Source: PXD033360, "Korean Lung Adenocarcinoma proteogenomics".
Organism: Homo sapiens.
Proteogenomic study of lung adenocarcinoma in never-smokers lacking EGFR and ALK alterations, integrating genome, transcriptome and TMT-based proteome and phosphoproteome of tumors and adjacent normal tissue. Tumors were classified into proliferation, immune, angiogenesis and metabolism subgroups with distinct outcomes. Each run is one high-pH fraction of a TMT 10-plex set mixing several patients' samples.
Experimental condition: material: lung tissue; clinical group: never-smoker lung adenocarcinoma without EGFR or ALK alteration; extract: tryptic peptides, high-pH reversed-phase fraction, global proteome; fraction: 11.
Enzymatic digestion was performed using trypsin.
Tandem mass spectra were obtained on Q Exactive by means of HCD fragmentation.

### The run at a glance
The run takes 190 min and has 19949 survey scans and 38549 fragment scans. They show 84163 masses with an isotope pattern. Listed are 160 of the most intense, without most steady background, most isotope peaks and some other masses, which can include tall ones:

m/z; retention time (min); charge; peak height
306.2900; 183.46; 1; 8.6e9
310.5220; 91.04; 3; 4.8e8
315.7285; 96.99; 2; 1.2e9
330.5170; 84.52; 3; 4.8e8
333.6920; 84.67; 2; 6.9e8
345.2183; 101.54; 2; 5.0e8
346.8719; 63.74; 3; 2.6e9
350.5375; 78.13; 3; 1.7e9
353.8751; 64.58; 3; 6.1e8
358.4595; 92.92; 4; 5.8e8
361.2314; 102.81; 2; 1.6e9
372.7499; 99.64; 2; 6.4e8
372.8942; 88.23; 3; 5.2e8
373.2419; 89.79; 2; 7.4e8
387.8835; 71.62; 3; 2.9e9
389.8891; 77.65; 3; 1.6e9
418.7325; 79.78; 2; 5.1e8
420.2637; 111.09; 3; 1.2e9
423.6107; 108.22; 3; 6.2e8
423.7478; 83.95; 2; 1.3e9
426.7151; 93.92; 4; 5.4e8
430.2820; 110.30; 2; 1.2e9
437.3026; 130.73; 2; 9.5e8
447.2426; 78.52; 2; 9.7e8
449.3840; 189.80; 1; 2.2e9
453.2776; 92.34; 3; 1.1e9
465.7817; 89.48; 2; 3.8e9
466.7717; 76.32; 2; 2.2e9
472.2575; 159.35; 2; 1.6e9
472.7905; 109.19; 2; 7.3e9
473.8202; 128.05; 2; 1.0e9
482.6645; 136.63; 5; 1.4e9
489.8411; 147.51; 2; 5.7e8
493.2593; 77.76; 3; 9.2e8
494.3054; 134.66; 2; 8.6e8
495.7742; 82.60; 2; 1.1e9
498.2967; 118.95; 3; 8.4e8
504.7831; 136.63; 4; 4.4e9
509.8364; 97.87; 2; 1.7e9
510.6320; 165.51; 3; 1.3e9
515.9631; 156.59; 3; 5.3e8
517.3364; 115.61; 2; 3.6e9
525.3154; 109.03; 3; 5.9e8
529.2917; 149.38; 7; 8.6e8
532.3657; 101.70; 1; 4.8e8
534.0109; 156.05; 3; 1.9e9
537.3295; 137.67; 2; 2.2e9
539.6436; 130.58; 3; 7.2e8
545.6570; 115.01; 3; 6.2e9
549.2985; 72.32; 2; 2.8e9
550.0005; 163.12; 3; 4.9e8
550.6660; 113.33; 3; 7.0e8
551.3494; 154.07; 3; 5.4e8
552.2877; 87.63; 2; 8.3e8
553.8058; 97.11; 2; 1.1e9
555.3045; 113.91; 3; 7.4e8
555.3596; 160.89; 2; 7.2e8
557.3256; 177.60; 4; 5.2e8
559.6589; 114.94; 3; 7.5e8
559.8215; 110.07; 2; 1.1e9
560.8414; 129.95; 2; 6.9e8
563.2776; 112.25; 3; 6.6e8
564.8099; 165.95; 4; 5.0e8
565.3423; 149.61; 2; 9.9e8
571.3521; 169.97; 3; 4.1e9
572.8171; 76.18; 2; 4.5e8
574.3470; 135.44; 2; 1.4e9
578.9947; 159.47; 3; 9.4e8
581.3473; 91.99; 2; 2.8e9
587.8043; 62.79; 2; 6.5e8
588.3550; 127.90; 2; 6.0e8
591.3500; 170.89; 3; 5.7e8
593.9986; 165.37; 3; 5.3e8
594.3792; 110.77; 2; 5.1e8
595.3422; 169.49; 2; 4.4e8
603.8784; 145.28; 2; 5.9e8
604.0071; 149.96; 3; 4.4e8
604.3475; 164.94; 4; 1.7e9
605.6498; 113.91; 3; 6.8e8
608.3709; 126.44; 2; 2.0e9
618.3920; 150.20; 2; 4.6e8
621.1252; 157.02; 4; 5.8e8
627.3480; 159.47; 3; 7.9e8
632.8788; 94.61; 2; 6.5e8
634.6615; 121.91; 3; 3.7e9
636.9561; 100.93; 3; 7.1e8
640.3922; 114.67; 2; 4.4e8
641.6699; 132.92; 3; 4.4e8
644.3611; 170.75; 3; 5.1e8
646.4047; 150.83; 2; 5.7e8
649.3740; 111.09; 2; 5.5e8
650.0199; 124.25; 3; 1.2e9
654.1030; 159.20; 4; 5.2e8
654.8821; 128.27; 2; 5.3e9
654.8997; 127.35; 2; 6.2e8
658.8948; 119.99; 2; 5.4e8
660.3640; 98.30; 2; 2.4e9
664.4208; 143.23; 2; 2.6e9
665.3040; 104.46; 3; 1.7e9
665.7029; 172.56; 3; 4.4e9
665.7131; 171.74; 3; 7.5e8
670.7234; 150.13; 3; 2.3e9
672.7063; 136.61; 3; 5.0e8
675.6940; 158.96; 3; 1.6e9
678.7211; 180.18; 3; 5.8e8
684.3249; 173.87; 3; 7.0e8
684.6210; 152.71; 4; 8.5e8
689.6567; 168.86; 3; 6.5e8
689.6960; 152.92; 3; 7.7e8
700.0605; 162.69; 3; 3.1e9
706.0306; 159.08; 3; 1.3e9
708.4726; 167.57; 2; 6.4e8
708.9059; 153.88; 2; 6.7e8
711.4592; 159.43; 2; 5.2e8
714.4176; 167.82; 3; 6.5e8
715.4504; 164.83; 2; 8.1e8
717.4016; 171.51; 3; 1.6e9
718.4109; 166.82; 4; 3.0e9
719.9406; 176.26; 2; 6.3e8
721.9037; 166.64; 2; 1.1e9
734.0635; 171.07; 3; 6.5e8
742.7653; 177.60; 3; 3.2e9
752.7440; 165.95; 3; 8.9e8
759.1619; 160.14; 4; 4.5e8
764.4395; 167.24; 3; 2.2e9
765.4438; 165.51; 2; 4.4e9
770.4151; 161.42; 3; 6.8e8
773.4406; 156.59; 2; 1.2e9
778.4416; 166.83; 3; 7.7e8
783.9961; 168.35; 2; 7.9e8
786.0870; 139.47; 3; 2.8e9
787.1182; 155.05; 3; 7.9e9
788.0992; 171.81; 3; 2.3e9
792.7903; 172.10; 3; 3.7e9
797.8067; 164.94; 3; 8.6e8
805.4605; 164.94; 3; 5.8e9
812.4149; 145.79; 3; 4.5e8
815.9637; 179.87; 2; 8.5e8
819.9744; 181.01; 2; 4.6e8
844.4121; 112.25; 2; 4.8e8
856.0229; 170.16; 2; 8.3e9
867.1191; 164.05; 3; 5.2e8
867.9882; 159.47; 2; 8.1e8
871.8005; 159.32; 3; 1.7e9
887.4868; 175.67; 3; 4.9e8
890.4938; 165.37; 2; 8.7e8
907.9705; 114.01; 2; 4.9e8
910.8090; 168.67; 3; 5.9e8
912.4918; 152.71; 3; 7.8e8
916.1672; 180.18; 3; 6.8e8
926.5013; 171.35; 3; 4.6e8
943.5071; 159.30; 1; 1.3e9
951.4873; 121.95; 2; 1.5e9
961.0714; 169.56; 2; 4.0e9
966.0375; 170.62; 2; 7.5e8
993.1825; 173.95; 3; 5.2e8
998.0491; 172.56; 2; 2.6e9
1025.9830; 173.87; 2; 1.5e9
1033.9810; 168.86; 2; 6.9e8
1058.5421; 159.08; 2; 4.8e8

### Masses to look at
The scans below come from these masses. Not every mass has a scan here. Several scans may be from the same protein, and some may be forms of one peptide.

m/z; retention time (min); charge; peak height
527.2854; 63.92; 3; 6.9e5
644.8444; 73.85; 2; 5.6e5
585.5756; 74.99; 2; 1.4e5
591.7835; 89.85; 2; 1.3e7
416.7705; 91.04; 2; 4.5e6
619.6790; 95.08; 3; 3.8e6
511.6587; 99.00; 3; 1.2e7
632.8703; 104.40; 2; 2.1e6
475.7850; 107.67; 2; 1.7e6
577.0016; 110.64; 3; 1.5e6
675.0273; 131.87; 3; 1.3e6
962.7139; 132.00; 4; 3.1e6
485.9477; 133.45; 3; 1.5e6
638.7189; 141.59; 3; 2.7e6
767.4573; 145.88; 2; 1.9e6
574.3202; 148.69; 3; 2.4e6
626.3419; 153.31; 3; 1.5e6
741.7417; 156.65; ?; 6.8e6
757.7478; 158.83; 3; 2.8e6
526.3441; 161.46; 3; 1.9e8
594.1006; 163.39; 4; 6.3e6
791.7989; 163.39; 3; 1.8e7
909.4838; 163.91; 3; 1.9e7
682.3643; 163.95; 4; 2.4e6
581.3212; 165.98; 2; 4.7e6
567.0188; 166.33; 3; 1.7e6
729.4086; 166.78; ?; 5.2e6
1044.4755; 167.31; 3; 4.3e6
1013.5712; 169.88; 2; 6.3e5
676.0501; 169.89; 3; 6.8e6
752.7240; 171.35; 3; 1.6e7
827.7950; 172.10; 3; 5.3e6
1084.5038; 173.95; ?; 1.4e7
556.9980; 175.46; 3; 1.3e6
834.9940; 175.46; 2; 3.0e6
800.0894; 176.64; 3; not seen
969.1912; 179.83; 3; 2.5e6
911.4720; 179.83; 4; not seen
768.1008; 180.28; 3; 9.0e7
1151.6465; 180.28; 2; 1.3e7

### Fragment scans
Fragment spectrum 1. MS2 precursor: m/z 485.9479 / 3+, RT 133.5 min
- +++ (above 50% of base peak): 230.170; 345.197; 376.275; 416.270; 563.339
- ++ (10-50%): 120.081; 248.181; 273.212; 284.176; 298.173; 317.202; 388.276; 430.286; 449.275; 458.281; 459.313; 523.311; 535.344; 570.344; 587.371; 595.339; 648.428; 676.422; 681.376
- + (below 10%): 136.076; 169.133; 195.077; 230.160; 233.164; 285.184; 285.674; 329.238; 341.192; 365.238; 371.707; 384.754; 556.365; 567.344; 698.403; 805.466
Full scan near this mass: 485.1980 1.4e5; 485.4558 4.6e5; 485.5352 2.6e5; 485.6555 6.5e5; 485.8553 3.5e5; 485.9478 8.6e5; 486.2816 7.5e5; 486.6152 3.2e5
What each peak is: 376.28: y1 +K[TMT6plex], 523.31: y2 +M[Oxidation], 317.20: b1 +[TMT6plex]-S, 416.27: b2 +V, 563.34: b3 +F, 676.42: b4 +L, 805.47: b5 +E, 459.31: y2-CH4SO, 587.37: y3-CH4SO, 388.28: a2, 535.34: a3, 648.43: a4, 120.08: immonium F, 230.17: whole tag
Ranked matches:
  [TMT6plex]-SVFLEQM[Oxidation]K[TMT6plex] (0.99)
Protein: eIF5-mimic protein 2 (BZW1, Q7L1Q6)

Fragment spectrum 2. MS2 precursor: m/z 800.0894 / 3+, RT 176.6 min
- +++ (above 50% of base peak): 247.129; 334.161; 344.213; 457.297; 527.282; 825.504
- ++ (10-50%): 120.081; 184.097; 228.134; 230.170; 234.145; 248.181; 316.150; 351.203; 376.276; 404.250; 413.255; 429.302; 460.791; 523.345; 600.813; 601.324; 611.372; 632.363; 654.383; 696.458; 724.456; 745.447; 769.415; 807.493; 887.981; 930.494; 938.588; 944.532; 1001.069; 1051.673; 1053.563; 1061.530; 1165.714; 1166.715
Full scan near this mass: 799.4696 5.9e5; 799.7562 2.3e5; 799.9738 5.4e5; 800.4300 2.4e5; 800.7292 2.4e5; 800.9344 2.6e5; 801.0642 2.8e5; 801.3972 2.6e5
What each peak is: 376.28: y1 +K[TMT6plex], 523.35: y2 +F, 654.38: y3 +M, 769.42: y4 +D, 1053.56: b6, 527.28: b6(2+), 600.81: b7(2+) +F, 120.08: immonium F, 230.17: whole tag
Ranked matches:
  [TMT6plex]-RIFEYDFLSVEDMFK[TMT6plex] via the M+1 peak (0.85)
  anything else (0.15)
Protein: Peroxisomal acyl-coenzyme A oxidase 3 (ACOX3, O15254)

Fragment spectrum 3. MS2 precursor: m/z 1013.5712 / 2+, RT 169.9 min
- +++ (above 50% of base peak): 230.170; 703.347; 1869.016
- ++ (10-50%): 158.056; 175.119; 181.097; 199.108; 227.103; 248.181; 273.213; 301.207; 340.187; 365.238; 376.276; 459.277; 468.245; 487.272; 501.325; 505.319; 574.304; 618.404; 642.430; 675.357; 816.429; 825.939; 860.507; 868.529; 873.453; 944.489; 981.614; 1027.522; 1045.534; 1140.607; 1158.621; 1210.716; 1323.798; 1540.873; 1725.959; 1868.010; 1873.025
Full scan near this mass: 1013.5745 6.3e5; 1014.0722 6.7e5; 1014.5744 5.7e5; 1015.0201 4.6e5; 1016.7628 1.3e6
What each peak is: 175.12: y1 +R, 642.43: y5, 868.53: y7 +PE, 981.61: y8 +L, 1210.72: y11 +GAT, 1323.80: y12 +L, 301.21: b1 +[TMT6plex]-A, 487.27: b3 +GE, 574.30: b4 +S, 703.35: b5 +E, 816.43: b6 +L, 873.45: b7 +G, 944.49: b8 +A, 1045.53: b9 +T, 1158.62: b10 +L, 1027.52: b9-H2O, 1140.61: b10-H2O, 273.21: a1, 459.28: a3, 675.36: a5, 199.11: int(PE-CO), 227.10: int(PE), 340.19: int(LPE), 468.25: int(PELQ), 230.17: whole tag
Ranked matches:
  [TMT6plex]-AGESELGATLPELQLLR (0.99)
Protein: Tetratricopeptide repeat protein 22 (TTC22, Q5TAA0)

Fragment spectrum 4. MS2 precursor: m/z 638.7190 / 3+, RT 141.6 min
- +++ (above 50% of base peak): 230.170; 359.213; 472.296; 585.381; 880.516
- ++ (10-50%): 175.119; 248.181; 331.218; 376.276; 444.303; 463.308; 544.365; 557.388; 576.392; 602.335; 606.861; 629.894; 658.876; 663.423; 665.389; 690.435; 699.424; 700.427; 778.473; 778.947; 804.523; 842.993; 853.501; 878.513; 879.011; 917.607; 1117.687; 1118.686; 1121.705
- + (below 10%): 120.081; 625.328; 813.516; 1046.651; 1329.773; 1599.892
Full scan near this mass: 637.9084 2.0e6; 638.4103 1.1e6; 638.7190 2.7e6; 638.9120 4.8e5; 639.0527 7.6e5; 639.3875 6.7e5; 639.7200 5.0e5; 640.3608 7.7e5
What each peak is: 376.28: y1 +K[TMT6plex], 463.31: y2 +S, 576.39: y3 +I, 663.42: y4 +S, 1329.77: y10, 665.39: y10(2+), 778.47: y12(2+) +LL, 359.21: b1 +[TMT6plex]-E, 472.30: b2 +L, 585.38: b3 +L, 853.50: b6 +PNG, 331.22: a1, 444.30: a2, 557.39: a3, 230.17: whole tag
Ranked matches:
  [TMT6plex]-ELLPNGLRESISK[TMT6plex] (0.99)
Protein: Importin-9 (IPO9, Q96P70)

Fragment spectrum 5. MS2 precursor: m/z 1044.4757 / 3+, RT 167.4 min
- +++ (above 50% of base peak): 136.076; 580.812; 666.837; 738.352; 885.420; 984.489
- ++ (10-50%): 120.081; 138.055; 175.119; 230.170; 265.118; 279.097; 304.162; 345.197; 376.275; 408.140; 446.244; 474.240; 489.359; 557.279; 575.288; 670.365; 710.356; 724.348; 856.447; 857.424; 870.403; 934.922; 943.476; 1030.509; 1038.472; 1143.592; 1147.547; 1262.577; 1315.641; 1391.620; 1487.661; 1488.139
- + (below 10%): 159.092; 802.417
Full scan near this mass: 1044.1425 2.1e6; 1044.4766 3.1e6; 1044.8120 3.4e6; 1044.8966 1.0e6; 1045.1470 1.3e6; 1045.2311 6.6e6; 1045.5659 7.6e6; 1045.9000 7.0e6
What each peak is: 175.12: y1 +R, 304.16: y2 +E, 580.81: y9(2+), 666.84: y11(2+) +GD, 724.35: y12(2+) +D, 870.40: y14(2+) +YE, 934.92: y15(2+) +E, 345.20: b1 +[TMT6plex]-D, 474.24: b2 +E, 575.29: b3 +T, 738.35: b4 +Y, 885.42: b5 +F, 984.49: b6 +V, 1147.55: b7 +Y, 1262.58: b8 +D, 1391.62: b9 +E, 670.37: y5-NH3, 856.45: y6-NH3, 943.48: y7-NH3, 1030.51: y8-NH3, 1143.59: y9-NH3, 1315.64: y11-NH3, 557.28: b3-H2O, 446.24: a2, 710.36: a4, 857.42: a5, 1038.47: precursor-NH3(3+), 265.12: int(TY), 279.10: int(YD), 408.14: int(YDE), 120.08: immonium F, 136.08: immonium Y, 159.09: immonium W, 230.17: whole tag
Ranked matches:
  [TMT6plex]-DETYFVYDEYEDGDLSSWINRER via the M+1 peak (0.99)
Protein: Protein disulfide-isomerase TMX3 (TMX3, Q96JJ7)

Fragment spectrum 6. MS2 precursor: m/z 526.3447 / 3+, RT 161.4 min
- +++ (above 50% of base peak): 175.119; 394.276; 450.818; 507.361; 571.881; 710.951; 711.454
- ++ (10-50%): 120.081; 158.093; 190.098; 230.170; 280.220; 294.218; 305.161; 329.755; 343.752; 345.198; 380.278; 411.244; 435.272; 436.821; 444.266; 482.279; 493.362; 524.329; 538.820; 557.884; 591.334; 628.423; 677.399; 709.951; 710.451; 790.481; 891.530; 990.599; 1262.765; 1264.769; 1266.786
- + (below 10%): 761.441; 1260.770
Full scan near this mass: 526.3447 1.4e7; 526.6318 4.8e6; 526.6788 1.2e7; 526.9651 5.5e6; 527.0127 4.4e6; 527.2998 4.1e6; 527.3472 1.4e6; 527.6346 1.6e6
What each peak is: 175.12: y1 +R, 435.27: y3 +LF, 677.40: y5 +LE, 790.48: y6 +I, 891.53: y7 +T, 990.60: y8 +V, 294.22: b1(2+) +[TMT6plex]-K[TMT6plex], 343.75: b2(2+) +V, 394.28: b3(2+) +T, 450.82: b4(2+) +I, 507.36: b5(2+) +L, 571.88: b6(2+) +E, 628.42: b7(2+) +L, 158.09: y1-NH3, 305.16: y2-NH3, 120.08: immonium F, 230.17: whole tag
Ranked matches:
  [TMT6plex]-K[TMT6plex]VTILELFR (0.99)
Protein: Solute carrier family 2, facilitated glucose transporter member 1 (SLC2A1, P11166)

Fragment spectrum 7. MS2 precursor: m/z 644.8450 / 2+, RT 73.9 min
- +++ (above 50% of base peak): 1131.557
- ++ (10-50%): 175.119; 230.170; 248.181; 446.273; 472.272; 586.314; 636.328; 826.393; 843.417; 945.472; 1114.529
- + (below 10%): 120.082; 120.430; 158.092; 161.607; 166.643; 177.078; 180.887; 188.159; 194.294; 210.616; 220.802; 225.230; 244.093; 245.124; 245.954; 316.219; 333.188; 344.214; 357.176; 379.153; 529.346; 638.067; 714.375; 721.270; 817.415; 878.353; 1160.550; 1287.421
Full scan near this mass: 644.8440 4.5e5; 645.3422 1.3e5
What each peak is: 175.12: y1 +R, 333.19: y3 +AS, 446.27: y4 +I, 817.42: y7 +NQE, 945.47: y8 +Q, 344.21: b1 +[TMT6plex]-N, 472.27: b2 +Q, 586.31: b3 +N, 714.38: b4 +Q, 843.42: b5 +E, 158.09: y1-NH3, 245.12: y2-NH3, 826.39: b5-NH3, 316.22: a1, 636.33: precursor-NH3(2+), 230.17: whole tag
Ranked matches:
  [TMT6plex]-NQNQEIASR (0.99)
Protein: Membrane-bound glycerophospholipid O-acyltransferase 2 (MBOAT2, Q6ZWT7)

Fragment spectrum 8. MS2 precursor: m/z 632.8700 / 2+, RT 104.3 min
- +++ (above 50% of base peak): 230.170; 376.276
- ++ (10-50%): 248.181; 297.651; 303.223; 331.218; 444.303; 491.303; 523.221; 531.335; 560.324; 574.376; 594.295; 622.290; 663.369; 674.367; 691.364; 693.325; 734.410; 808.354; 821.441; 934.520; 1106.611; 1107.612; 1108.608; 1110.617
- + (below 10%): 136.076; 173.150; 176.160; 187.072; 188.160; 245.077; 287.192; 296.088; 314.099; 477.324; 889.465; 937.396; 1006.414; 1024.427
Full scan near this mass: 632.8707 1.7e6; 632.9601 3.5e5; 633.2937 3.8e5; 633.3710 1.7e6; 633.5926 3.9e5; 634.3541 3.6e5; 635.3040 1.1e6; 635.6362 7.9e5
What each peak is: 376.28: y1 +K[TMT6plex], 477.32: y2 +T, 574.38: y3 +P, 734.41: y4 +C[Carbamidomethyl], 821.44: y5 +S, 934.52: y6 +L, 331.22: b1 +[TMT6plex]-T, 444.30: b2 +L, 531.34: b3 +S, 691.36: b4 +C[Carbamidomethyl], 889.47: b6 +PT, 303.22: a1, 663.37: a4, 230.17: whole tag
Ranked matches:
  [TMT6plex]-TLSC[Carbamidomethyl]PTK[TMT6plex] (0.99)
Protein: Protein O-glucosyltransferase 3 (POGLUT3, Q7Z4H8)

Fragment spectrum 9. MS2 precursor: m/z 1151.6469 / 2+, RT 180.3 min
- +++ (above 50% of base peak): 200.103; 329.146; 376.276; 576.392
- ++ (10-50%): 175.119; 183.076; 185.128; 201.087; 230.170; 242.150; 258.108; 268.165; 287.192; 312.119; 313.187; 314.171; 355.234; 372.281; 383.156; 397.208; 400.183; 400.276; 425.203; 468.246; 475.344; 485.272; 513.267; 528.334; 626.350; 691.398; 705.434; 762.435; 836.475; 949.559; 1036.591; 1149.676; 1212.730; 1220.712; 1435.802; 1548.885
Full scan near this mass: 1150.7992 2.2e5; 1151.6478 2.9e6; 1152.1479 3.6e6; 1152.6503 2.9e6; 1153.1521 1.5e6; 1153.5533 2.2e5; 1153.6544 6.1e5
What each peak is: 175.12: y1 +R, 1212.73: y11, 287.19: b1 +[TMT6plex]-G, 400.28: b2 +L, 528.33: b3 +Q, 691.40: b4 +Y, 762.44: b5 +A, 372.28: a2, 230.17: whole tag
Ranked matches:
  [TMT6plex]-GLQYAAQEGLLALQSELLR (0.90)
Protein: Lipopolysaccharide-binding protein (LBP, P18428)

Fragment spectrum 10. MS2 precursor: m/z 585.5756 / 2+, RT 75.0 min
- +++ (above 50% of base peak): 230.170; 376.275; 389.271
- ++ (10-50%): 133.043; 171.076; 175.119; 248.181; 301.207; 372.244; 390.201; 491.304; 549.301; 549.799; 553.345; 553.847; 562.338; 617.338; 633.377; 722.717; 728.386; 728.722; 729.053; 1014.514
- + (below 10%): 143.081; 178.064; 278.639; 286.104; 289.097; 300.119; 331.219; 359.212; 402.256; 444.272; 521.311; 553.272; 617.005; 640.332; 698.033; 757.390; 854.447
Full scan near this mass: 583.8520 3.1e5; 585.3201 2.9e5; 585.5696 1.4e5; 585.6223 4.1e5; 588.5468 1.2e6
What each peak is: no assignments
Ranked matches: unknown

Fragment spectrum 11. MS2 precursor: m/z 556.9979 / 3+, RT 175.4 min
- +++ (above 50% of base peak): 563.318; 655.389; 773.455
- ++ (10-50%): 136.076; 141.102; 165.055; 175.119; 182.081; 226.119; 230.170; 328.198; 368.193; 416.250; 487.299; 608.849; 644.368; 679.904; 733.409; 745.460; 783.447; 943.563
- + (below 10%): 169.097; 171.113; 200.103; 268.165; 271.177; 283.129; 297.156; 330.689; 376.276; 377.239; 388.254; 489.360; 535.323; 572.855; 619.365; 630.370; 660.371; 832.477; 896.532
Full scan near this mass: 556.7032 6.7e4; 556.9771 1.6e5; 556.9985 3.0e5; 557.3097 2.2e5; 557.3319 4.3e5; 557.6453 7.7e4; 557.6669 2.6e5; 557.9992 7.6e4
What each peak is: 175.12: y1 +R, 487.30: y5, 655.39: y7 +PA, 328.20: y7(2+), 783.45: y9 +GA, 896.53: y10 +L, 416.25: b1 +[TMT6plex]-W, 563.32: b2 +F, 660.37: b3 +P, 773.46: b4 +L, 943.56: b6 +LG, 271.18: y2-NH3, 388.25: a1, 535.32: a2, 745.46: a4, 141.10: int(AP-CO), 169.10: int(AP), 171.11: int(LG), 200.10: int(AGA), 226.12: int(GAP), 297.16: int(GAPA), 368.19: int(PAGAA), 230.17: whole tag
Ranked matches:
  [TMT6plex]-WFPLLGAPAGAALR (0.99)
Protein: RAS protein activator like-3 (RASAL3, Q86YV0)

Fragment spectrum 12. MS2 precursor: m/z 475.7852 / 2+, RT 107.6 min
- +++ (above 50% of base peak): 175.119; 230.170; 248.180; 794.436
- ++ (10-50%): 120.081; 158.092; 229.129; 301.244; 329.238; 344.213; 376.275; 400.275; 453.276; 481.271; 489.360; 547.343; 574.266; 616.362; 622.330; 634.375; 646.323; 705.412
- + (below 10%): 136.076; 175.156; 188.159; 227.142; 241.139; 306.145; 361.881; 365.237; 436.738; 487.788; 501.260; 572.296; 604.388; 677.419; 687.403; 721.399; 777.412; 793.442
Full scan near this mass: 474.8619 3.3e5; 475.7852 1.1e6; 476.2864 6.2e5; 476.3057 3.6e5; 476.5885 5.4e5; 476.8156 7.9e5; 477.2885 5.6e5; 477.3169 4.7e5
What each peak is: 175.12: y1 +R, 622.33: y6, 329.24: b1 +[TMT6plex]-V, 400.28: b2 +A, 547.34: b3 +F, 634.38: b4 +S, 705.41: b5 +A, 158.09: y1-NH3, 229.13: y2-NH3, 616.36: b4-H2O, 687.40: b5-H2O, 301.24: a1, 677.42: a5, 306.15: int(AFS), 120.08: immonium F, 230.17: whole tag
Ranked matches:
  [TMT6plex]-VAFSAAR (0.99)
Protein: Caprin-2 (CAPRIN2, Q6IMN6)

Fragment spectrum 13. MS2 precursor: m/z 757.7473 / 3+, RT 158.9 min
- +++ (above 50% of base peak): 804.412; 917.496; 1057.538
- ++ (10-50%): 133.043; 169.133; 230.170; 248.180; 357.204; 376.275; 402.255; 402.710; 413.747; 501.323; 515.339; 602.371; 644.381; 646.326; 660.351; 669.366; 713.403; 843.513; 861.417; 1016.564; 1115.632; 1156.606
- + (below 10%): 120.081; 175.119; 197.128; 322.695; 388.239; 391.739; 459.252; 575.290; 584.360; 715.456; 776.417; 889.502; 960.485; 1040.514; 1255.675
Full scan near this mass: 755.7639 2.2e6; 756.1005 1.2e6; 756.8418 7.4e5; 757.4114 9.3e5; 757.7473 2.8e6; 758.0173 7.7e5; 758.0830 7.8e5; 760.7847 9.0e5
What each peak is: 175.12: y1 +R, 575.29: y5, 646.33: y6 +A, 861.42: y8 +SQ, 960.49: y9 +V, 1057.54: y10 +P, 1156.61: y11 +V, 1255.68: y12 +V, 402.26: b2 +[TMT6plex]-TA, 515.34: b3 +I, 644.38: b4 +E, 804.41: b5 +C[Carbamidomethyl], 917.50: b6 +L, 1016.56: b7 +V, 1115.63: b8 +V, 1040.51: y10-NH3, 669.37: y13-NH3(2+), 776.42: a5, 889.50: a6, 169.13: int(VP-CO), 197.13: int(VP), 133.04: immonium C(cam), 230.17: whole tag
Ranked matches:
  [TMT6plex]-TAIEC[Carbamidomethyl]LVVVPVSQASANQR (0.99)
Protein: Probable ATP-dependent RNA helicase DHX35 (DHX35, Q9H5Z1)

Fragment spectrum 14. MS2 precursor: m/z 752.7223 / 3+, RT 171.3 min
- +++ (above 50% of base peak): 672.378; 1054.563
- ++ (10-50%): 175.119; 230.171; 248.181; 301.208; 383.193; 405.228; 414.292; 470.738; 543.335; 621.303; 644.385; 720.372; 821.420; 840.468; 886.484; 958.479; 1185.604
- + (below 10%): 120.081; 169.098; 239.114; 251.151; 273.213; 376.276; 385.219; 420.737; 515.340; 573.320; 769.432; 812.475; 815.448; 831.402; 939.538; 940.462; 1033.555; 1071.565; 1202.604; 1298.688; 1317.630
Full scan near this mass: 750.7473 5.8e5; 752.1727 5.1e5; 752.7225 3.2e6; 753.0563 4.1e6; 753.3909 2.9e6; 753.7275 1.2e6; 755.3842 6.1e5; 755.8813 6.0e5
What each peak is: 175.12: y1 +R, 405.23: y3 +MV, 621.30: y5 +TD, 720.37: y6 +V, 821.42: y7 +T, 958.48: y8 +H, 1071.57: y9 +L, 1202.60: y10 +M, 1317.63: y11 +D, 301.21: b1 +[TMT6plex]-A, 414.29: b2 +L, 543.34: b3 +E, 672.38: b4 +E, 769.43: b5 +P, 840.47: b6 +A, 939.54: b7 +V, 1054.56: b8 +D, 1185.60: b9 +M, 1298.69: b10 +L, 940.46: y8-H2O, 470.74: y8-H2O(2+), 273.21: a1, 515.34: a3, 644.39: a4, 812.48: a6, 169.10: int(PA), 239.11: int(HT), 251.15: int(LH), 383.19: int(PAVD), 230.17: whole tag
Ranked matches:
  [TMT6plex]-ALEEPAVDMLHTVTDMVR (0.99)
Protein: Interferon-induced GTP-binding protein Mx1 (MX1, P20591)

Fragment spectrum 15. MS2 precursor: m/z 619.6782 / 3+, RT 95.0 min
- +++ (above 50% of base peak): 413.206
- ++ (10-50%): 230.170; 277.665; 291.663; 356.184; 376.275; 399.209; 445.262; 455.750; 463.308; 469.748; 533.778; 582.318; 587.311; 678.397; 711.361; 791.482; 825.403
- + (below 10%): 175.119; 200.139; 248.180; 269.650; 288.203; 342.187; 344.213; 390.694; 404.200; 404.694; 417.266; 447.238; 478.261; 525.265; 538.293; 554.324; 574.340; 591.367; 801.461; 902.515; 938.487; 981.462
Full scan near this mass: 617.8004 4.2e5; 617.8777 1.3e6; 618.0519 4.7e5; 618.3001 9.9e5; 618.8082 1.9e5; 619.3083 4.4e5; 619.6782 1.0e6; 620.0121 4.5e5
What each peak is: 376.28: y1 +K[TMT6plex], 463.31: y2 +S, 591.37: y3 +Q, 678.40: y4 +S, 791.48: y5 +L, 344.21: b1 +[TMT6plex]-N, 445.26: b2 +T, 582.32: b3 +H, 291.66: b3(2+), 711.36: b4 +E, 356.18: b4(2+), 825.40: b5 +N, 413.21: b5(2+), 938.49: b6 +I, 469.75: b6(2+), 533.78: b7(2+) +Q, 574.34: y3-NH3, 902.52: y6-NH3, 404.20: b5-H2O(2+), 404.69: b5-NH3(2+), 525.27: b7-NH3(2+), 417.27: a2, 554.32: a3, 230.17: whole tag
Ranked matches:
  [TMT6plex]-NTHENIQLSQSK[TMT6plex] (0.99)
Protein: Membrane-bound glycerophospholipid O-acyltransferase 2 (MBOAT2, Q6ZWT7)

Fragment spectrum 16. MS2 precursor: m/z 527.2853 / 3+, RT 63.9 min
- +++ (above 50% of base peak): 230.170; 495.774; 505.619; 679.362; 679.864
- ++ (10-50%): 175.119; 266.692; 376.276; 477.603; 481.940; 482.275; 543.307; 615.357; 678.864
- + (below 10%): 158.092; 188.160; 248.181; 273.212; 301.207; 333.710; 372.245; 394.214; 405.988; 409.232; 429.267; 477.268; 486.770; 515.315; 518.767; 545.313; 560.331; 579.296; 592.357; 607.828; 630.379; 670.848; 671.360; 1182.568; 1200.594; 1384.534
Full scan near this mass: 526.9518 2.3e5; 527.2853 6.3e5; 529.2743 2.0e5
What each peak is: 376.28: y1 +K[TMT6plex], 266.69: y2(2+) +R, 518.77: y6(2+), 301.21: b1 +[TMT6plex]-A, 372.25: b2 +A, 429.27: b3 +G, 543.31: b4 +N, 671.36: b5 +Q, 630.38: y3-NH3, 273.21: a1, 515.32: a4, 505.62: precursor-CH4SO(3+), 230.17: whole tag
Ranked matches:
  [TMT6plex]-AAGNQM[Oxidation]NDRK[TMT6plex] via the M+1 peak (0.99)
Protein: Transport and Golgi organization protein 1 homolog (MIA3, Q5JRA6)

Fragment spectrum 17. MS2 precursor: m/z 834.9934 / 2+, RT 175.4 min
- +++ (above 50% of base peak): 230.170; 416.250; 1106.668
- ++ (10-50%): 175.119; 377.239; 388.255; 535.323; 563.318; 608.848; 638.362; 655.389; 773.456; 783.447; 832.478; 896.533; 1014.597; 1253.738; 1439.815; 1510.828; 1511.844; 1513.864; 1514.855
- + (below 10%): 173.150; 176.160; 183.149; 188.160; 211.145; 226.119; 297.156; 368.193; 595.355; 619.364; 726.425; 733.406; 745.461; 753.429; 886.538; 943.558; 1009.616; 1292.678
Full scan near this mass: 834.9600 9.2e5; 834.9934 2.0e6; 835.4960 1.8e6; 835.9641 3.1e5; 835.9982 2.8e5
The same neutral mass as scan 11, at another charge and at about the same time. Shared peaks include that scan's b1, b2, b4, b6, y1, y7, y9 and y10.
What each peak is: 175.12: y1 +R, 655.39: y7, 726.43: y8 +A, 783.45: y9 +G, 896.53: y10 +L, 1009.62: y11 +L, 1106.67: y12 +P, 1253.74: y13 +F, 416.25: b1 +[TMT6plex]-W, 563.32: b2 +F, 773.46: b4 +PL, 886.54: b5 +L, 943.56: b6 +G, 1014.60: b7 +A, 638.36: y7-NH3, 388.26: a1, 535.32: a2, 745.46: a4, 183.15: int(PL-CO), 211.15: int(PL), 226.12: int(GAP), 297.16: int(GAPA), 368.19: int(PAGAA), 230.17: whole tag
Ranked matches:
  [TMT6plex]-WFPLLGAPAGAALR (0.99)
Protein: RAS protein activator like-3 (RASAL3, Q86YV0)

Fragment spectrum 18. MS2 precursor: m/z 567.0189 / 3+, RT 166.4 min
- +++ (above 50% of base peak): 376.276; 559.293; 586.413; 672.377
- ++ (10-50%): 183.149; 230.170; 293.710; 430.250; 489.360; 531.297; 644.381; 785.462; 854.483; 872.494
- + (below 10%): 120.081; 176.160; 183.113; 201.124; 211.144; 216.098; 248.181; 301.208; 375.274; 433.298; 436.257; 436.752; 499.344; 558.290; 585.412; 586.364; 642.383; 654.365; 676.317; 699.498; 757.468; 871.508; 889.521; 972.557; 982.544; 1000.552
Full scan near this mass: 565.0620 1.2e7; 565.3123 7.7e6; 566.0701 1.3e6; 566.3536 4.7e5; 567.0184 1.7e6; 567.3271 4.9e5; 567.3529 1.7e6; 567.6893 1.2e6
What each peak is: 376.28: y1 +K[TMT6plex], 489.36: y2 +I, 586.41: y3 +P, 293.71: y3(2+), 699.50: y4 +L, 301.21: b1 +[TMT6plex]-A, 430.25: b2 +Q[Deamidated], 559.29: b3 +E, 672.38: b4 +I, 785.46: b5 +L, 872.49: b6 +S, 1000.55: b7 +Q, 654.37: b4-H2O, 854.48: b6-H2O, 982.54: b7-H2O, 531.30: a3, 644.38: a4, 757.47: a5, 972.56: a7, 183.11: int(LS-H2O), 183.15: int(LP-CO), 201.12: int(LS), 211.14: int(LP), 216.10: int(SQ), 230.17: whole tag
Ranked matches:
  [TMT6plex]-AQ[Deamidated]EILSQLPIK[TMT6plex] (0.99)
Protein: Glutaredoxin-1 (GLRX, P35754)

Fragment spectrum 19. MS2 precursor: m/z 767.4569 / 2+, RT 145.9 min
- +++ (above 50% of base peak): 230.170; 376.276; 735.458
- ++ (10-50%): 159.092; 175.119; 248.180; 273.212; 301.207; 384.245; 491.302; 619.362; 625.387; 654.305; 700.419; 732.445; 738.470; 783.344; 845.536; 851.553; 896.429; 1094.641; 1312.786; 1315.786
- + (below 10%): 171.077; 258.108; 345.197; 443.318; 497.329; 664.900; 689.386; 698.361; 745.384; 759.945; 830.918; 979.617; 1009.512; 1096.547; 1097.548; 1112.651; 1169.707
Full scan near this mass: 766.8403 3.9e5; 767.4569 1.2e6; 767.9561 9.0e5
What each peak is: 376.28: y1 +K[TMT6plex], 491.30: y2 +D, 619.36: y3 +Q, 732.45: y4 +L, 845.54: y5 +L, 301.21: b1 +[TMT6plex]-A, 689.39: b4 +M[Oxidation]LQ, 1169.71: y8-CH4SO, 384.25: b2-CH4SO, 497.33: b3-CH4SO, 625.39: b4-CH4SO, 738.47: b5-CH4SO, 851.55: b6-CH4SO, 979.62: b7-CH4SO, 1094.64: b8-CH4SO, 273.21: a1, 735.46: precursor-CH4SO(2+), 230.17: whole tag
Ranked matches:
  [TMT6plex]-AM[Oxidation]LQLLQDK[TMT6plex] (0.99)
Protein: Interferon-induced GTP-binding protein Mx1 (MX1, P20591)

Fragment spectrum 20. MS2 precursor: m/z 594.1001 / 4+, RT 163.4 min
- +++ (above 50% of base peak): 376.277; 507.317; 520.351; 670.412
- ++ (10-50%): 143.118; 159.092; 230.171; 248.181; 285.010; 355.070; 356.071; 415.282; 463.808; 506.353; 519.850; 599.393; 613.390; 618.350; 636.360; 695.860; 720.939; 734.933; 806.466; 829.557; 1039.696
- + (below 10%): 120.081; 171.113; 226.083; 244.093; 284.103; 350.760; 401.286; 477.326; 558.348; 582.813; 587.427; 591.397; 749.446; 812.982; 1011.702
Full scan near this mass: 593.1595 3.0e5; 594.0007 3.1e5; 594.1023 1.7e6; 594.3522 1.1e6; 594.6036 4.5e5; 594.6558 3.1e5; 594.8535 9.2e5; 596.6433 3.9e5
What each peak is: 376.28: y1 +K[TMT6plex], 507.32: y2 +M, 636.36: y3 +E, 749.45: y4 +L, 806.47: y5 +G, 587.43: b1 +[TMT6plex]-K[TMT6plex], 350.76: b2(2+) +L, 829.56: b3 +E, 415.28: b3(2+), 463.81: b4(2+) +P, 1039.70: b5 +I, 520.35: b5(2+), 613.39: b6(2+) +W, 670.41: b7(2+) +N, 734.93: b8(2+) +E, 812.98: b10(2+) +VG, 618.35: y3-H2O, 1011.70: a5, 143.12: int(GL-CO), 171.11: int(GL), 226.08: int(NE-H2O), 244.09: int(NE), 159.09: immonium W, 230.17: whole tag
Ranked matches:
  [TMT6plex]-K[TMT6plex]LEPIWNEVGLEMK[TMT6plex] (0.99)
Protein: Protein disulfide-isomerase TMX3 (TMX3, Q96JJ7)

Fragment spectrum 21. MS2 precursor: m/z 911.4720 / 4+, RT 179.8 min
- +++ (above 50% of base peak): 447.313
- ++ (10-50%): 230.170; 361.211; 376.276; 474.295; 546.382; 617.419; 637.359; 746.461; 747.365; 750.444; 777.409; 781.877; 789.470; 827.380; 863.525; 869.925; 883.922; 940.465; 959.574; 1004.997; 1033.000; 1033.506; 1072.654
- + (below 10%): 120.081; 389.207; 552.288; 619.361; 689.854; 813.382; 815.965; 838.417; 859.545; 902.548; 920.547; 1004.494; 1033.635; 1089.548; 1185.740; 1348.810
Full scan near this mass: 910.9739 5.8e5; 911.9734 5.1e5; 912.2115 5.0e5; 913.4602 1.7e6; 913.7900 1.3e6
What each peak is: 376.28: y1 +K[TMT6plex], 447.31: y2 +A, 546.38: y3 +V, 617.42: y4 +A, 746.46: y5 +E, 859.55: y6 +L, 777.41: b4, 389.21: b4(2+), 552.29: b7(2+) +PTQ, 689.85: b9(2+) +FQ, 747.37: b10(2+) +D, 827.38: b11(2+) +C[Carbamidomethyl], 883.92: b12(2+) +I, 940.47: b13(2+) +I, 1004.49: b14(2+) +Q, 1033.00: b15(2+) +G, 1089.55: b16(2+) +L, 120.08: immonium F, 230.17: whole tag, 1005.00: b14(2+)+i, 1033.51: b15(2+)+i
Ranked matches:
  [TMT6plex]-ERFDPTQFQDC[Carbamidomethyl]IIQGLTETGTDLEAVAK[TMT6plex] via the M+2 peak (0.99)
Protein: eIF5-mimic protein 2 (BZW1, Q7L1Q6)

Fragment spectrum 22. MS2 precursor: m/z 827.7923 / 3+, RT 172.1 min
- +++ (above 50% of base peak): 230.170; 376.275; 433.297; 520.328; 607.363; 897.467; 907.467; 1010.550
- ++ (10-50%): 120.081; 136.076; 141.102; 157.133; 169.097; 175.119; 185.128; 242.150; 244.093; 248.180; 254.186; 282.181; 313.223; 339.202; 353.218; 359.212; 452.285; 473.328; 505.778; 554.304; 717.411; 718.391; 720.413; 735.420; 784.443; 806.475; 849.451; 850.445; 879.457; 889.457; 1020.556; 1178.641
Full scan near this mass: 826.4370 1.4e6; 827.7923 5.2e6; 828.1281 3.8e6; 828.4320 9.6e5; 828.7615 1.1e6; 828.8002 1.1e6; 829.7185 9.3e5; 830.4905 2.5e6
What each peak is: 376.28: y1 +K[TMT6plex], 433.30: y2 +G, 520.33: y3 +S, 607.36: y4 +S, 735.42: y5 +Q, 850.45: y6 +D, 907.47: y7 +G, 1020.56: y8 +I, 185.13: b2 +AL, 242.15: b3 +G, 897.47: b9, 1010.55: b10 +L, 1178.64: b12 +PA, 717.41: y5-H2O, 718.39: y5-NH3, 359.21: y5-H2O(2+), 889.46: y7-H2O, 784.44: y14-NH3(2+), 879.46: b9-H2O, 157.13: a2, 141.10: int(PA-CO), 169.10: int(PA), 244.09: int(QD), 282.18: int(ALP), 353.22: int(ALPA), 452.29: int(PAIAV), 230.17: whole tag
Ranked matches:
  ALGVEQDLALPAIAVIGDQSSGK[TMT6plex] (0.90)
Protein: Interferon-induced GTP-binding protein Mx1 (MX1, P20591) (or a close relative)

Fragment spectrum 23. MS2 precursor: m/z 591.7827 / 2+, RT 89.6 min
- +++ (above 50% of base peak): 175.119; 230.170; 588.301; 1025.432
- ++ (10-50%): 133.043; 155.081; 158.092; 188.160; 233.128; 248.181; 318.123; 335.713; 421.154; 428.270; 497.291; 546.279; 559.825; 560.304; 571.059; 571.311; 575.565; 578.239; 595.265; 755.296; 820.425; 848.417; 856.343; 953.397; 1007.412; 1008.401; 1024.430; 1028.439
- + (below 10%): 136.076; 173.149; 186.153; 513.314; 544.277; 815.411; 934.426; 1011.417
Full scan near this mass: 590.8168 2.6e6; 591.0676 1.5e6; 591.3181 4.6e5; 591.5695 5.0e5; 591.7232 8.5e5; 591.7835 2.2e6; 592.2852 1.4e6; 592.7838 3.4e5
What each peak is: 175.12: y1 +R, 595.27: y4 +PYC[Carbamidomethyl], 755.30: y5 +C[Carbamidomethyl], 856.34: y6 +T, 428.27: b2 +[TMT6plex]-PT, 588.30: b3 +C[Carbamidomethyl], 848.42: b5 +PY, 158.09: y1-NH3, 318.12: y2-NH3, 578.24: y4-NH3, 560.30: a3, 820.43: a5, 421.15: int(C[Carbamidomethyl]PY), 133.04: immonium C(cam), 136.08: immonium Y, 230.17: whole tag
Ranked matches:
  [TMT6plex]-PTC[Carbamidomethyl]PYC[Carbamidomethyl]R (0.99)
Protein: Glutaredoxin-1 (GLRX, P35754)

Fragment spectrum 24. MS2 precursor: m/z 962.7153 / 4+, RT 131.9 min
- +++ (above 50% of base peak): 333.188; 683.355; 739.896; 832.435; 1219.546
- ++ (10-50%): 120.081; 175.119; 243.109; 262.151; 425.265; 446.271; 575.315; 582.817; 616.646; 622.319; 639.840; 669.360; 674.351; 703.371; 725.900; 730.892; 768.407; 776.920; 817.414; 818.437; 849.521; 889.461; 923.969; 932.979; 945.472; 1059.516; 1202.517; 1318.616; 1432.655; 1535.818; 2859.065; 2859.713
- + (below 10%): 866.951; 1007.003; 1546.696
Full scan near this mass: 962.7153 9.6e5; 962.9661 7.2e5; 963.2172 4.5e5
What each peak is: 175.12: y1 +R, 262.15: y2 +S, 333.19: y3 +A, 446.27: y4 +I, 575.32: y5 +E, 703.37: y6 +Q, 817.41: y7 +N, 945.47: y8 +Q, 1059.52: y9 +N, 1219.55: y10 +C[Carbamidomethyl], 1318.62: y11 +V, 1432.66: y12 +N, 1546.70: y13 +N, 849.52: b3 +[TMT6plex]-K[TMT6plex]FD, 425.27: b3(2+), 582.82: b6(2+) +EGE, 639.84: b7(2+) +N, 683.36: b8(2+) +S, 739.90: b9(2+) +L, 1535.82: b10 +G, 768.41: b10(2+), 832.44: b11(2+) +Q, 889.46: b12(2+) +N, 932.98: b13(2+) +S, 1202.52: y10-NH3, 674.35: b8-H2O(2+), 730.89: b9-H2O(2+), 923.97: b13-H2O(2+), 243.11: int(QN), 120.08: immonium F
Ranked matches:
  [TMT6plex]-K[TMT6plex]FDEGENSLGQNSFSTTNNVC[Carbamidomethyl]NQNQEIASR via the M+1 peak (0.99)
Protein: Membrane-bound glycerophospholipid O-acyltransferase 2 (MBOAT2, Q6ZWT7)

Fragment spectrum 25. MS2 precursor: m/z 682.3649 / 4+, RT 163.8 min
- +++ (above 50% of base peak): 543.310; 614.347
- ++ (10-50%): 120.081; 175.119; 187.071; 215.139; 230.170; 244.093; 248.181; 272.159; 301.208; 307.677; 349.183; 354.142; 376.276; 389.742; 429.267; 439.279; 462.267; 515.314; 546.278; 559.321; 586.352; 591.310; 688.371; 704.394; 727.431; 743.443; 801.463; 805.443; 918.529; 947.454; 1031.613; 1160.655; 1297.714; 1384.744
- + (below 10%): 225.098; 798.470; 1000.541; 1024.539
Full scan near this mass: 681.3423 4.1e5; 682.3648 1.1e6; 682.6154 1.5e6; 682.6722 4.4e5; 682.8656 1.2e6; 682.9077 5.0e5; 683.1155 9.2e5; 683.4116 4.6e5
What each peak is: 175.12: y1 +R, 349.18: y3 +SS, 462.27: y4 +I, 591.31: y5 +E, 704.39: y6 +L, 805.44: y7 +T, 918.53: y8 +I, 1031.61: y9 +L, 1160.66: y10 +E, 1297.71: y11 +H, 1384.74: y12 +S, 301.21: b1 +[TMT6plex]-A, 429.27: b2 +Q, 543.31: b3 +N, 614.35: b4 +A, 727.43: b5 +I, 798.47: b6 +A, 515.31: a3, 586.35: a4, 187.07: int(GE), 215.14: int(IT), 225.10: int(SH), 244.09: int(GEG), 354.14: int(SHE), 230.17: whole tag
Ranked matches:
  [TMT6plex]-AQNAIAGEGMGISHELITLEISSR (0.99)
Protein: Interferon-induced GTP-binding protein Mx1 (MX1, P20591)

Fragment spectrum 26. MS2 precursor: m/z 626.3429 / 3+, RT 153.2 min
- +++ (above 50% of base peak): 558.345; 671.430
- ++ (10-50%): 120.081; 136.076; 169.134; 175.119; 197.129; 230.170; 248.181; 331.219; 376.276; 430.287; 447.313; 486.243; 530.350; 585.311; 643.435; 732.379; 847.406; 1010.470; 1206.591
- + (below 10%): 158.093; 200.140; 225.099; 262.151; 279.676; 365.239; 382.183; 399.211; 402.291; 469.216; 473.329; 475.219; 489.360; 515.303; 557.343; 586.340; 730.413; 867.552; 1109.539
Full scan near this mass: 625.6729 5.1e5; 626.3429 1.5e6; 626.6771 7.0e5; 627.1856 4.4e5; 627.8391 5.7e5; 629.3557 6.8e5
What each peak is: 175.12: y1 +R, 262.15: y2 +S, 399.21: y3 +H, 486.24: y4 +S, 585.31: y5 +V, 732.38: y6 +F, 847.41: y7 +D, 1010.47: y8 +Y, 1109.54: y9 +V, 1206.59: y10 +P, 331.22: b1 +[TMT6plex]-T, 430.29: b2 +V, 558.35: b3 +Q, 671.43: b4 +I, 867.55: b6 +PV, 158.09: y1-NH3, 382.18: y3-NH3, 469.22: y4-NH3, 402.29: a2, 530.35: a3, 643.44: a4, 169.13: int(PV-CO), 197.13: int(PV), 225.10: int(SH), 475.22: int(PVYD), 120.08: immonium F, 136.08: immonium Y, 230.17: whole tag
Ranked matches:
  [TMT6plex]-TVQIPVYDFVSHSR (0.99)
Protein: Uridine-cytidine kinase 2 (UCK2, Q9BZX2)

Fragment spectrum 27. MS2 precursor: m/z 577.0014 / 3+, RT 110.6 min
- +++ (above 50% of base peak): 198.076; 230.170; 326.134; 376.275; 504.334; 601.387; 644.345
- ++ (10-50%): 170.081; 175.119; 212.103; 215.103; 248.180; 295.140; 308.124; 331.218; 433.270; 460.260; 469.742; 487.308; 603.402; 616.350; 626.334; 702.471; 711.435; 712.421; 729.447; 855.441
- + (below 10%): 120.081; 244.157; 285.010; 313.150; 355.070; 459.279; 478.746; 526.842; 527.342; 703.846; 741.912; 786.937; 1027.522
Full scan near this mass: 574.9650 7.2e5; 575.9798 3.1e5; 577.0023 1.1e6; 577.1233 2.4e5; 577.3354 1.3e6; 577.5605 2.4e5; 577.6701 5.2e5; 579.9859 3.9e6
What each peak is: 376.28: y1 +K[TMT6plex], 504.33: y2 +Q, 603.40: y3 +V, 702.47: y4 +V, 331.22: b1 +[TMT6plex]-T, 460.26: b2 +E, 644.35: b4 +PS, 855.44: b6 +PN, 1027.52: b8 +TA, 487.31: y2-NH3, 244.16: y2-NH3(2+), 626.33: b4-H2O, 616.35: a4, 295.14: int(PNT-H2O), 313.15: int(PNT), 230.17: whole tag
Ranked matches:
  [TMT6plex]-TEPSPNTAVVQK[TMT6plex] (0.99)
Protein: Membrane-bound glycerophospholipid O-acyltransferase 2 (MBOAT2, Q6ZWT7)

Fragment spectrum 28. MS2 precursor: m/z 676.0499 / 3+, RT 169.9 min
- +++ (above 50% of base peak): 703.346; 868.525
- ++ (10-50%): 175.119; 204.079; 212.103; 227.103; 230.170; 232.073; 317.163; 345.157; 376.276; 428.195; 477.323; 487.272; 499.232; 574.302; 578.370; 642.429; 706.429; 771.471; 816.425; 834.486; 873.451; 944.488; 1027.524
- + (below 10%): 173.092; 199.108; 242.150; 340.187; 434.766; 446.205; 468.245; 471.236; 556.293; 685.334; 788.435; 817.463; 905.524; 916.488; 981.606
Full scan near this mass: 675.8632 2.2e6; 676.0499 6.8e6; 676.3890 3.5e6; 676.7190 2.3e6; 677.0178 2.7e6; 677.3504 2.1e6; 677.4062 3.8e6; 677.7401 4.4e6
Same neutral mass as scan 3, at another charge and at about the same time. Recurring here: scan 3's b5, b6, b7, b8, y1, y5, y7 and y8.
What each peak is: 175.12: y1 +R, 642.43: y5, 771.47: y6 +E, 868.53: y7 +P, 434.77: y7(2+), 981.61: y8 +L, 487.27: b3 +[TMT6plex]-AGE, 574.30: b4 +S, 703.35: b5 +E, 816.43: b6 +L, 873.45: b7 +G, 944.49: b8 +A, 556.29: b4-H2O, 685.33: b5-H2O, 1027.52: b9-H2O, 788.44: a6, 916.49: a8, 173.09: int(AT), 199.11: int(PE-CO), 227.10: int(PE), 242.15: int(LQ), 340.19: int(LPE), 468.25: int(PELQ), 230.17: whole tag
Ranked matches:
  [TMT6plex]-AGESELGATLPELQLLR (0.99)
Protein: Tetratricopeptide repeat protein 22 (TTC22, Q5TAA0)

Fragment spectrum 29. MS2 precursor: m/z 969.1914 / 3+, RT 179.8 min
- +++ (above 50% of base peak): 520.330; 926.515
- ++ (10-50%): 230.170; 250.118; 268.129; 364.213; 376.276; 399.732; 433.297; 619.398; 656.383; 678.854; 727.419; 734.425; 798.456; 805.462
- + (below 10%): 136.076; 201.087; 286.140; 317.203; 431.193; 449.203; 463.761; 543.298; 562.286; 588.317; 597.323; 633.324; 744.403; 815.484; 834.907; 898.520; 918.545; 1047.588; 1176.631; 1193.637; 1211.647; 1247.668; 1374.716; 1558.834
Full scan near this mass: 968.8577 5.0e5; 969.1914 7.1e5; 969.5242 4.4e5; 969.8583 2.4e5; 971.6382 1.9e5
What each peak is: 376.28: y1 +K[TMT6plex], 433.30: y2 +G, 520.33: y3 +S, 619.40: y4 +V, 734.43: y5 +D, 805.46: y6 +A, 918.55: y7 +L, 1047.59: y8 +E, 1176.63: y9 +E, 1247.67: y10 +A, 317.20: b1 +[TMT6plex]-S, 543.30: b3 +PE, 656.38: b4 +L, 727.42: b5 +A, 798.46: b6 +A, 926.52: b7 +Q, 1211.65: b10 +PST, 1374.72: b11 +Y, 1558.83: b13 +LA, 1193.64: b10-H2O, 898.52: a7, 201.09: int(AE), 268.13: int(PST-H2O), 286.14: int(PST), 449.20: int(PSTY), 562.29: int(PSTYL), 633.32: int(PSTYLA), 136.08: immonium Y, 230.17: whole tag
Ranked matches:
  [TMT6plex]-SPELAAQPSTYLAVAEELADVSGK[TMT6plex] via the M+1 peak (0.99)
Protein: Retinol dehydrogenase 13 (RDH13, Q8NBN7)

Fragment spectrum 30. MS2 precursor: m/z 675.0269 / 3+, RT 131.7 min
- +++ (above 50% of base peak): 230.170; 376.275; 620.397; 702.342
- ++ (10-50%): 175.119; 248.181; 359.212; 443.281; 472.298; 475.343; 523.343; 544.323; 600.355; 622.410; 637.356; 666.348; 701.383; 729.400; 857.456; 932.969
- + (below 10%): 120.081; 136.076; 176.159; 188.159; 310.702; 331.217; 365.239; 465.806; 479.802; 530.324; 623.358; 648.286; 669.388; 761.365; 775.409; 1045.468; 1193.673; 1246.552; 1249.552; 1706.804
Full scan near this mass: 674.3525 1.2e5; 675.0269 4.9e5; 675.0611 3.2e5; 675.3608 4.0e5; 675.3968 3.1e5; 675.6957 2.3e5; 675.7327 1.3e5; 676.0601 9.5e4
What each peak is: 376.28: y1 +K[TMT6plex], 523.34: y2 +F, 620.40: y3 +P, 310.70: y3(2+), 359.21: b1 +[TMT6plex]-E, 472.30: b2 +L, 600.36: b3 +Q, 729.40: b4 +E, 857.46: b5 +Q, 702.34: b10(2+), 331.22: a1, 120.08: immonium F, 230.17: whole tag
Ranked matches:
  [TMT6plex]-ELQEQMSRGDPFK[TMT6plex] (0.99)
Protein: eIF5-mimic protein 2 (BZW1, Q7L1Q6)

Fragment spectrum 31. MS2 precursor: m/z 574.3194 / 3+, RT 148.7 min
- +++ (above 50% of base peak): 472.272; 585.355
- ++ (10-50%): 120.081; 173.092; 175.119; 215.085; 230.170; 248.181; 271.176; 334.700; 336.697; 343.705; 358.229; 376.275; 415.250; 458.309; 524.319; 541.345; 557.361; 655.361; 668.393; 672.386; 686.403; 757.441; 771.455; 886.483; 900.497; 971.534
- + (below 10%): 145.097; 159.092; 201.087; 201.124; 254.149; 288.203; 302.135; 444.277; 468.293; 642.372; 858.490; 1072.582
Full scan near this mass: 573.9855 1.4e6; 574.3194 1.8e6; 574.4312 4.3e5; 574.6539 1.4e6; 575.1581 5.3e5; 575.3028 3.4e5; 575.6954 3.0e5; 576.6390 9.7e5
What each peak is: 175.12: y1 +R, 288.20: y2 +L, 458.31: y4 +GI, 358.23: b1 +[TMT6plex]-Q, 415.25: b2 +G, 472.27: b3 +G, 585.36: b4 +I, 686.40: b5 +T, 757.44: b6 +A, 886.48: b7 +E, 271.18: y2-NH3, 672.39: y6-CH4SO, 771.46: y7-CH4SO, 900.50: y8-CH4SO, 971.53: y9-CH4SO, 1072.58: y10-CH4SO, 668.39: b5-H2O, 444.28: a3, 557.36: a4, 858.49: a7, 145.10: int(TA-CO), 173.09: int(TA), 201.09: int(AE), 302.14: int(TAE), 230.17: whole tag
Ranked matches:
  [TMT6plex]-QGGITAEVM[Oxidation]MGILR (0.55)
  [TMT6plex]-QGGITAEVMM[Oxidation]GILR (0.30)
Protein: Secernin-2 (SCRN2, Q96FV2)

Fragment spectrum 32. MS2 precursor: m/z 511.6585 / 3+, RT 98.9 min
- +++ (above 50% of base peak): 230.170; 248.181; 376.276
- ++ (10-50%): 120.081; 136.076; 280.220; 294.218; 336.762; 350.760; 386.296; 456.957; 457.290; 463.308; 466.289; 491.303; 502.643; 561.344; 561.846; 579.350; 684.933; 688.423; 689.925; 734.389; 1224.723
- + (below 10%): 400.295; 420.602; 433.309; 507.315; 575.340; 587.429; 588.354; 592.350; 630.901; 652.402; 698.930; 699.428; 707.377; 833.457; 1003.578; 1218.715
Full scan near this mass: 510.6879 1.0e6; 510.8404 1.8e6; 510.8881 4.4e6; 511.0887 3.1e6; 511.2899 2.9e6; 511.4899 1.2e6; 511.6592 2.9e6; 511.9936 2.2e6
What each peak is: 376.28: y1 +K[TMT6plex], 491.30: y2 +D, 734.39: y4 +NE, 833.46: y5 +V, 587.43: b1 +[TMT6plex]-K[TMT6plex], 294.22: b1(2+), 350.76: b2(2+) +L, 400.30: b3(2+) +V, 579.35: b6(2+) +NED, 230.17: whole tag
Ranked matches:
  [TMT6plex]-K[TMT6plex]LVNEDK[TMT6plex] (0.99)
Protein: Interferon-induced GTP-binding protein Mx1 (MX1, P20591)

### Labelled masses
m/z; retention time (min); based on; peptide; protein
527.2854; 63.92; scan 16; [TMT6plex]-AAGNQM[Oxidation]NDRK[TMT6plex] via the M+1 peak; MIA3
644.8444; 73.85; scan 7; [TMT6plex]-NQNQEIASR; MBOAT2
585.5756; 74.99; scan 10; unknown; -
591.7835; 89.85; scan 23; [TMT6plex]-PTC[Carbamidomethyl]PYC[Carbamidomethyl]R; GLRX
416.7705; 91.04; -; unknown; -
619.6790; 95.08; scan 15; [TMT6plex]-NTHENIQLSQSK[TMT6plex]; MBOAT2
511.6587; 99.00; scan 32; [TMT6plex]-K[TMT6plex]LVNEDK[TMT6plex]; MX1
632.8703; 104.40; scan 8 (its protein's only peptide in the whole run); [TMT6plex]-TLSC[Carbamidomethyl]PTK[TMT6plex]; POGLUT3 (rests on one peptide)
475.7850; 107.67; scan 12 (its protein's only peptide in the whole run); [TMT6plex]-VAFSAAR; CAPRIN2 (rests on one peptide)
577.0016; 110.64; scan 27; [TMT6plex]-TEPSPNTAVVQK[TMT6plex]; MBOAT2
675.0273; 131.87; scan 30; [TMT6plex]-ELQEQMSRGDPFK[TMT6plex]; BZW1
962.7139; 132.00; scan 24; [TMT6plex]-K[TMT6plex]FDEGENSLGQNSFSTTNNVC[Carbamidomethyl]NQNQEIASR via the M+1 peak; MBOAT2
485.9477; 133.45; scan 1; [TMT6plex]-SVFLEQM[Oxidation]K[TMT6plex]; BZW1
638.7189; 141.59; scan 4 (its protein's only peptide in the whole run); [TMT6plex]-ELLPNGLRESISK[TMT6plex]; IPO9 (rests on one peptide)
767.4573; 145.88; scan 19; [TMT6plex]-AM[Oxidation]LQLLQDK[TMT6plex]; MX1
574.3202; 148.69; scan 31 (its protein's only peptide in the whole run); [TMT6plex]-QGGITAEVM[Oxidation]MGILR (site uncertain); SCRN2 (rests on one peptide)
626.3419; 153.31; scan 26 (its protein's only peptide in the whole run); [TMT6plex]-TVQIPVYDFVSHSR; UCK2 (rests on one peptide)
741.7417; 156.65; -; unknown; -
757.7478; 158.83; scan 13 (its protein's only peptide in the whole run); [TMT6plex]-TAIEC[Carbamidomethyl]LVVVPVSQASANQR; DHX35 (rests on one peptide)
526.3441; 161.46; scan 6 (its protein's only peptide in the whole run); [TMT6plex]-K[TMT6plex]VTILELFR; SLC2A1 (rests on one peptide)
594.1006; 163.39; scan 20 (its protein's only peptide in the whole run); [TMT6plex]-K[TMT6plex]LEPIWNEVGLEMK[TMT6plex]; TMX3 (rests on one peptide)
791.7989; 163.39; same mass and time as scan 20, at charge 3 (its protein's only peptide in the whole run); [TMT6plex]-K[TMT6plex]LEPIWNEVGLEMK[TMT6plex]; TMX3 (rests on one peptide)
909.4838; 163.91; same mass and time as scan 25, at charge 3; [TMT6plex]-AQNAIAGEGMGISHELITLEISSR; MX1
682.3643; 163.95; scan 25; [TMT6plex]-AQNAIAGEGMGISHELITLEISSR; MX1
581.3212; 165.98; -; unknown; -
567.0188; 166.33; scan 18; [TMT6plex]-AQ[Deamidated]EILSQLPIK[TMT6plex]; GLRX
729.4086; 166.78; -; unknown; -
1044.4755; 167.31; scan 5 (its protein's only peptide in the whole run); [TMT6plex]-DETYFVYDEYEDGDLSSWINRER via the M+1 peak; TMX3 (rests on one peptide)
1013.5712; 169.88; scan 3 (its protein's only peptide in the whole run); [TMT6plex]-AGESELGATLPELQLLR; TTC22 (rests on one peptide)
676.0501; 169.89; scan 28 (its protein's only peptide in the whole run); [TMT6plex]-AGESELGATLPELQLLR; TTC22 (rests on one peptide)
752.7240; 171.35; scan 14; [TMT6plex]-ALEEPAVDMLHTVTDMVR; MX1
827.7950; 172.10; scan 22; ALGVEQDLALPAIAVIGDQSSGK[TMT6plex]; MX1 (or a close relative)
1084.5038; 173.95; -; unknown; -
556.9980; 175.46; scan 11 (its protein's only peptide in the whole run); [TMT6plex]-WFPLLGAPAGAALR; RASAL3 (rests on one peptide)
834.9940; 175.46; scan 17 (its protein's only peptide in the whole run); [TMT6plex]-WFPLLGAPAGAALR; RASAL3 (rests on one peptide)
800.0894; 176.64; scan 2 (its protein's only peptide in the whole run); [TMT6plex]-RIFEYDFLSVEDMFK[TMT6plex] via the M+1 peak; ACOX3 (rests on one peptide)
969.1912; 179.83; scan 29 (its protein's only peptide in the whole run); [TMT6plex]-SPELAAQPSTYLAVAEELADVSGK[TMT6plex] via the M+1 peak; RDH13 (rests on one peptide)
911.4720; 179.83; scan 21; [TMT6plex]-ERFDPTQFQDC[Carbamidomethyl]IIQGLTETGTDLEAVAK[TMT6plex] via the M+2 peak; BZW1
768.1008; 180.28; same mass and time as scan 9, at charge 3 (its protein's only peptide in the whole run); [TMT6plex]-GLQYAAQEGLLALQSELLR; LBP (rests on one peptide)
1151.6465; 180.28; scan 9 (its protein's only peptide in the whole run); [TMT6plex]-GLQYAAQEGLLALQSELLR; LBP (rests on one peptide)

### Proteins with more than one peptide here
- Scans 1, 21 and 30: 3 peptides of eIF5-mimic protein 2 (BZW1, Q7L1Q6). These scans cover residues 25-52, 260-272 and 391-398 of its 419 residues.
- Scans 5 and 20: 2 peptides of Protein disulfide-isomerase TMX3 (TMX3, Q96JJ7). These scans cover residues 58-71 and 205-227 of its 454 residues.
- Scans 7, 15, 24 and 27: 4 peptides of Membrane-bound glycerophospholipid O-acyltransferase 2 (MBOAT2, Q6ZWT7). These scans cover residues 225-236 and 473-514 of its 520 residues.
- Scans 14, 19, 22, 25 and 32: 5 peptides of Interferon-induced GTP-binding protein Mx1 (MX1, P20591). These scans cover residues 61-83, 113-119, 146-169, 464-481 and 615-623 of its 662 residues. 1 of the peptides could also come from a close relative.
- Scans 18 and 23: 2 peptides of Glutaredoxin-1 (GLRX, P35754). These scans cover residues 21-27 and 29-39 of its 106 residues.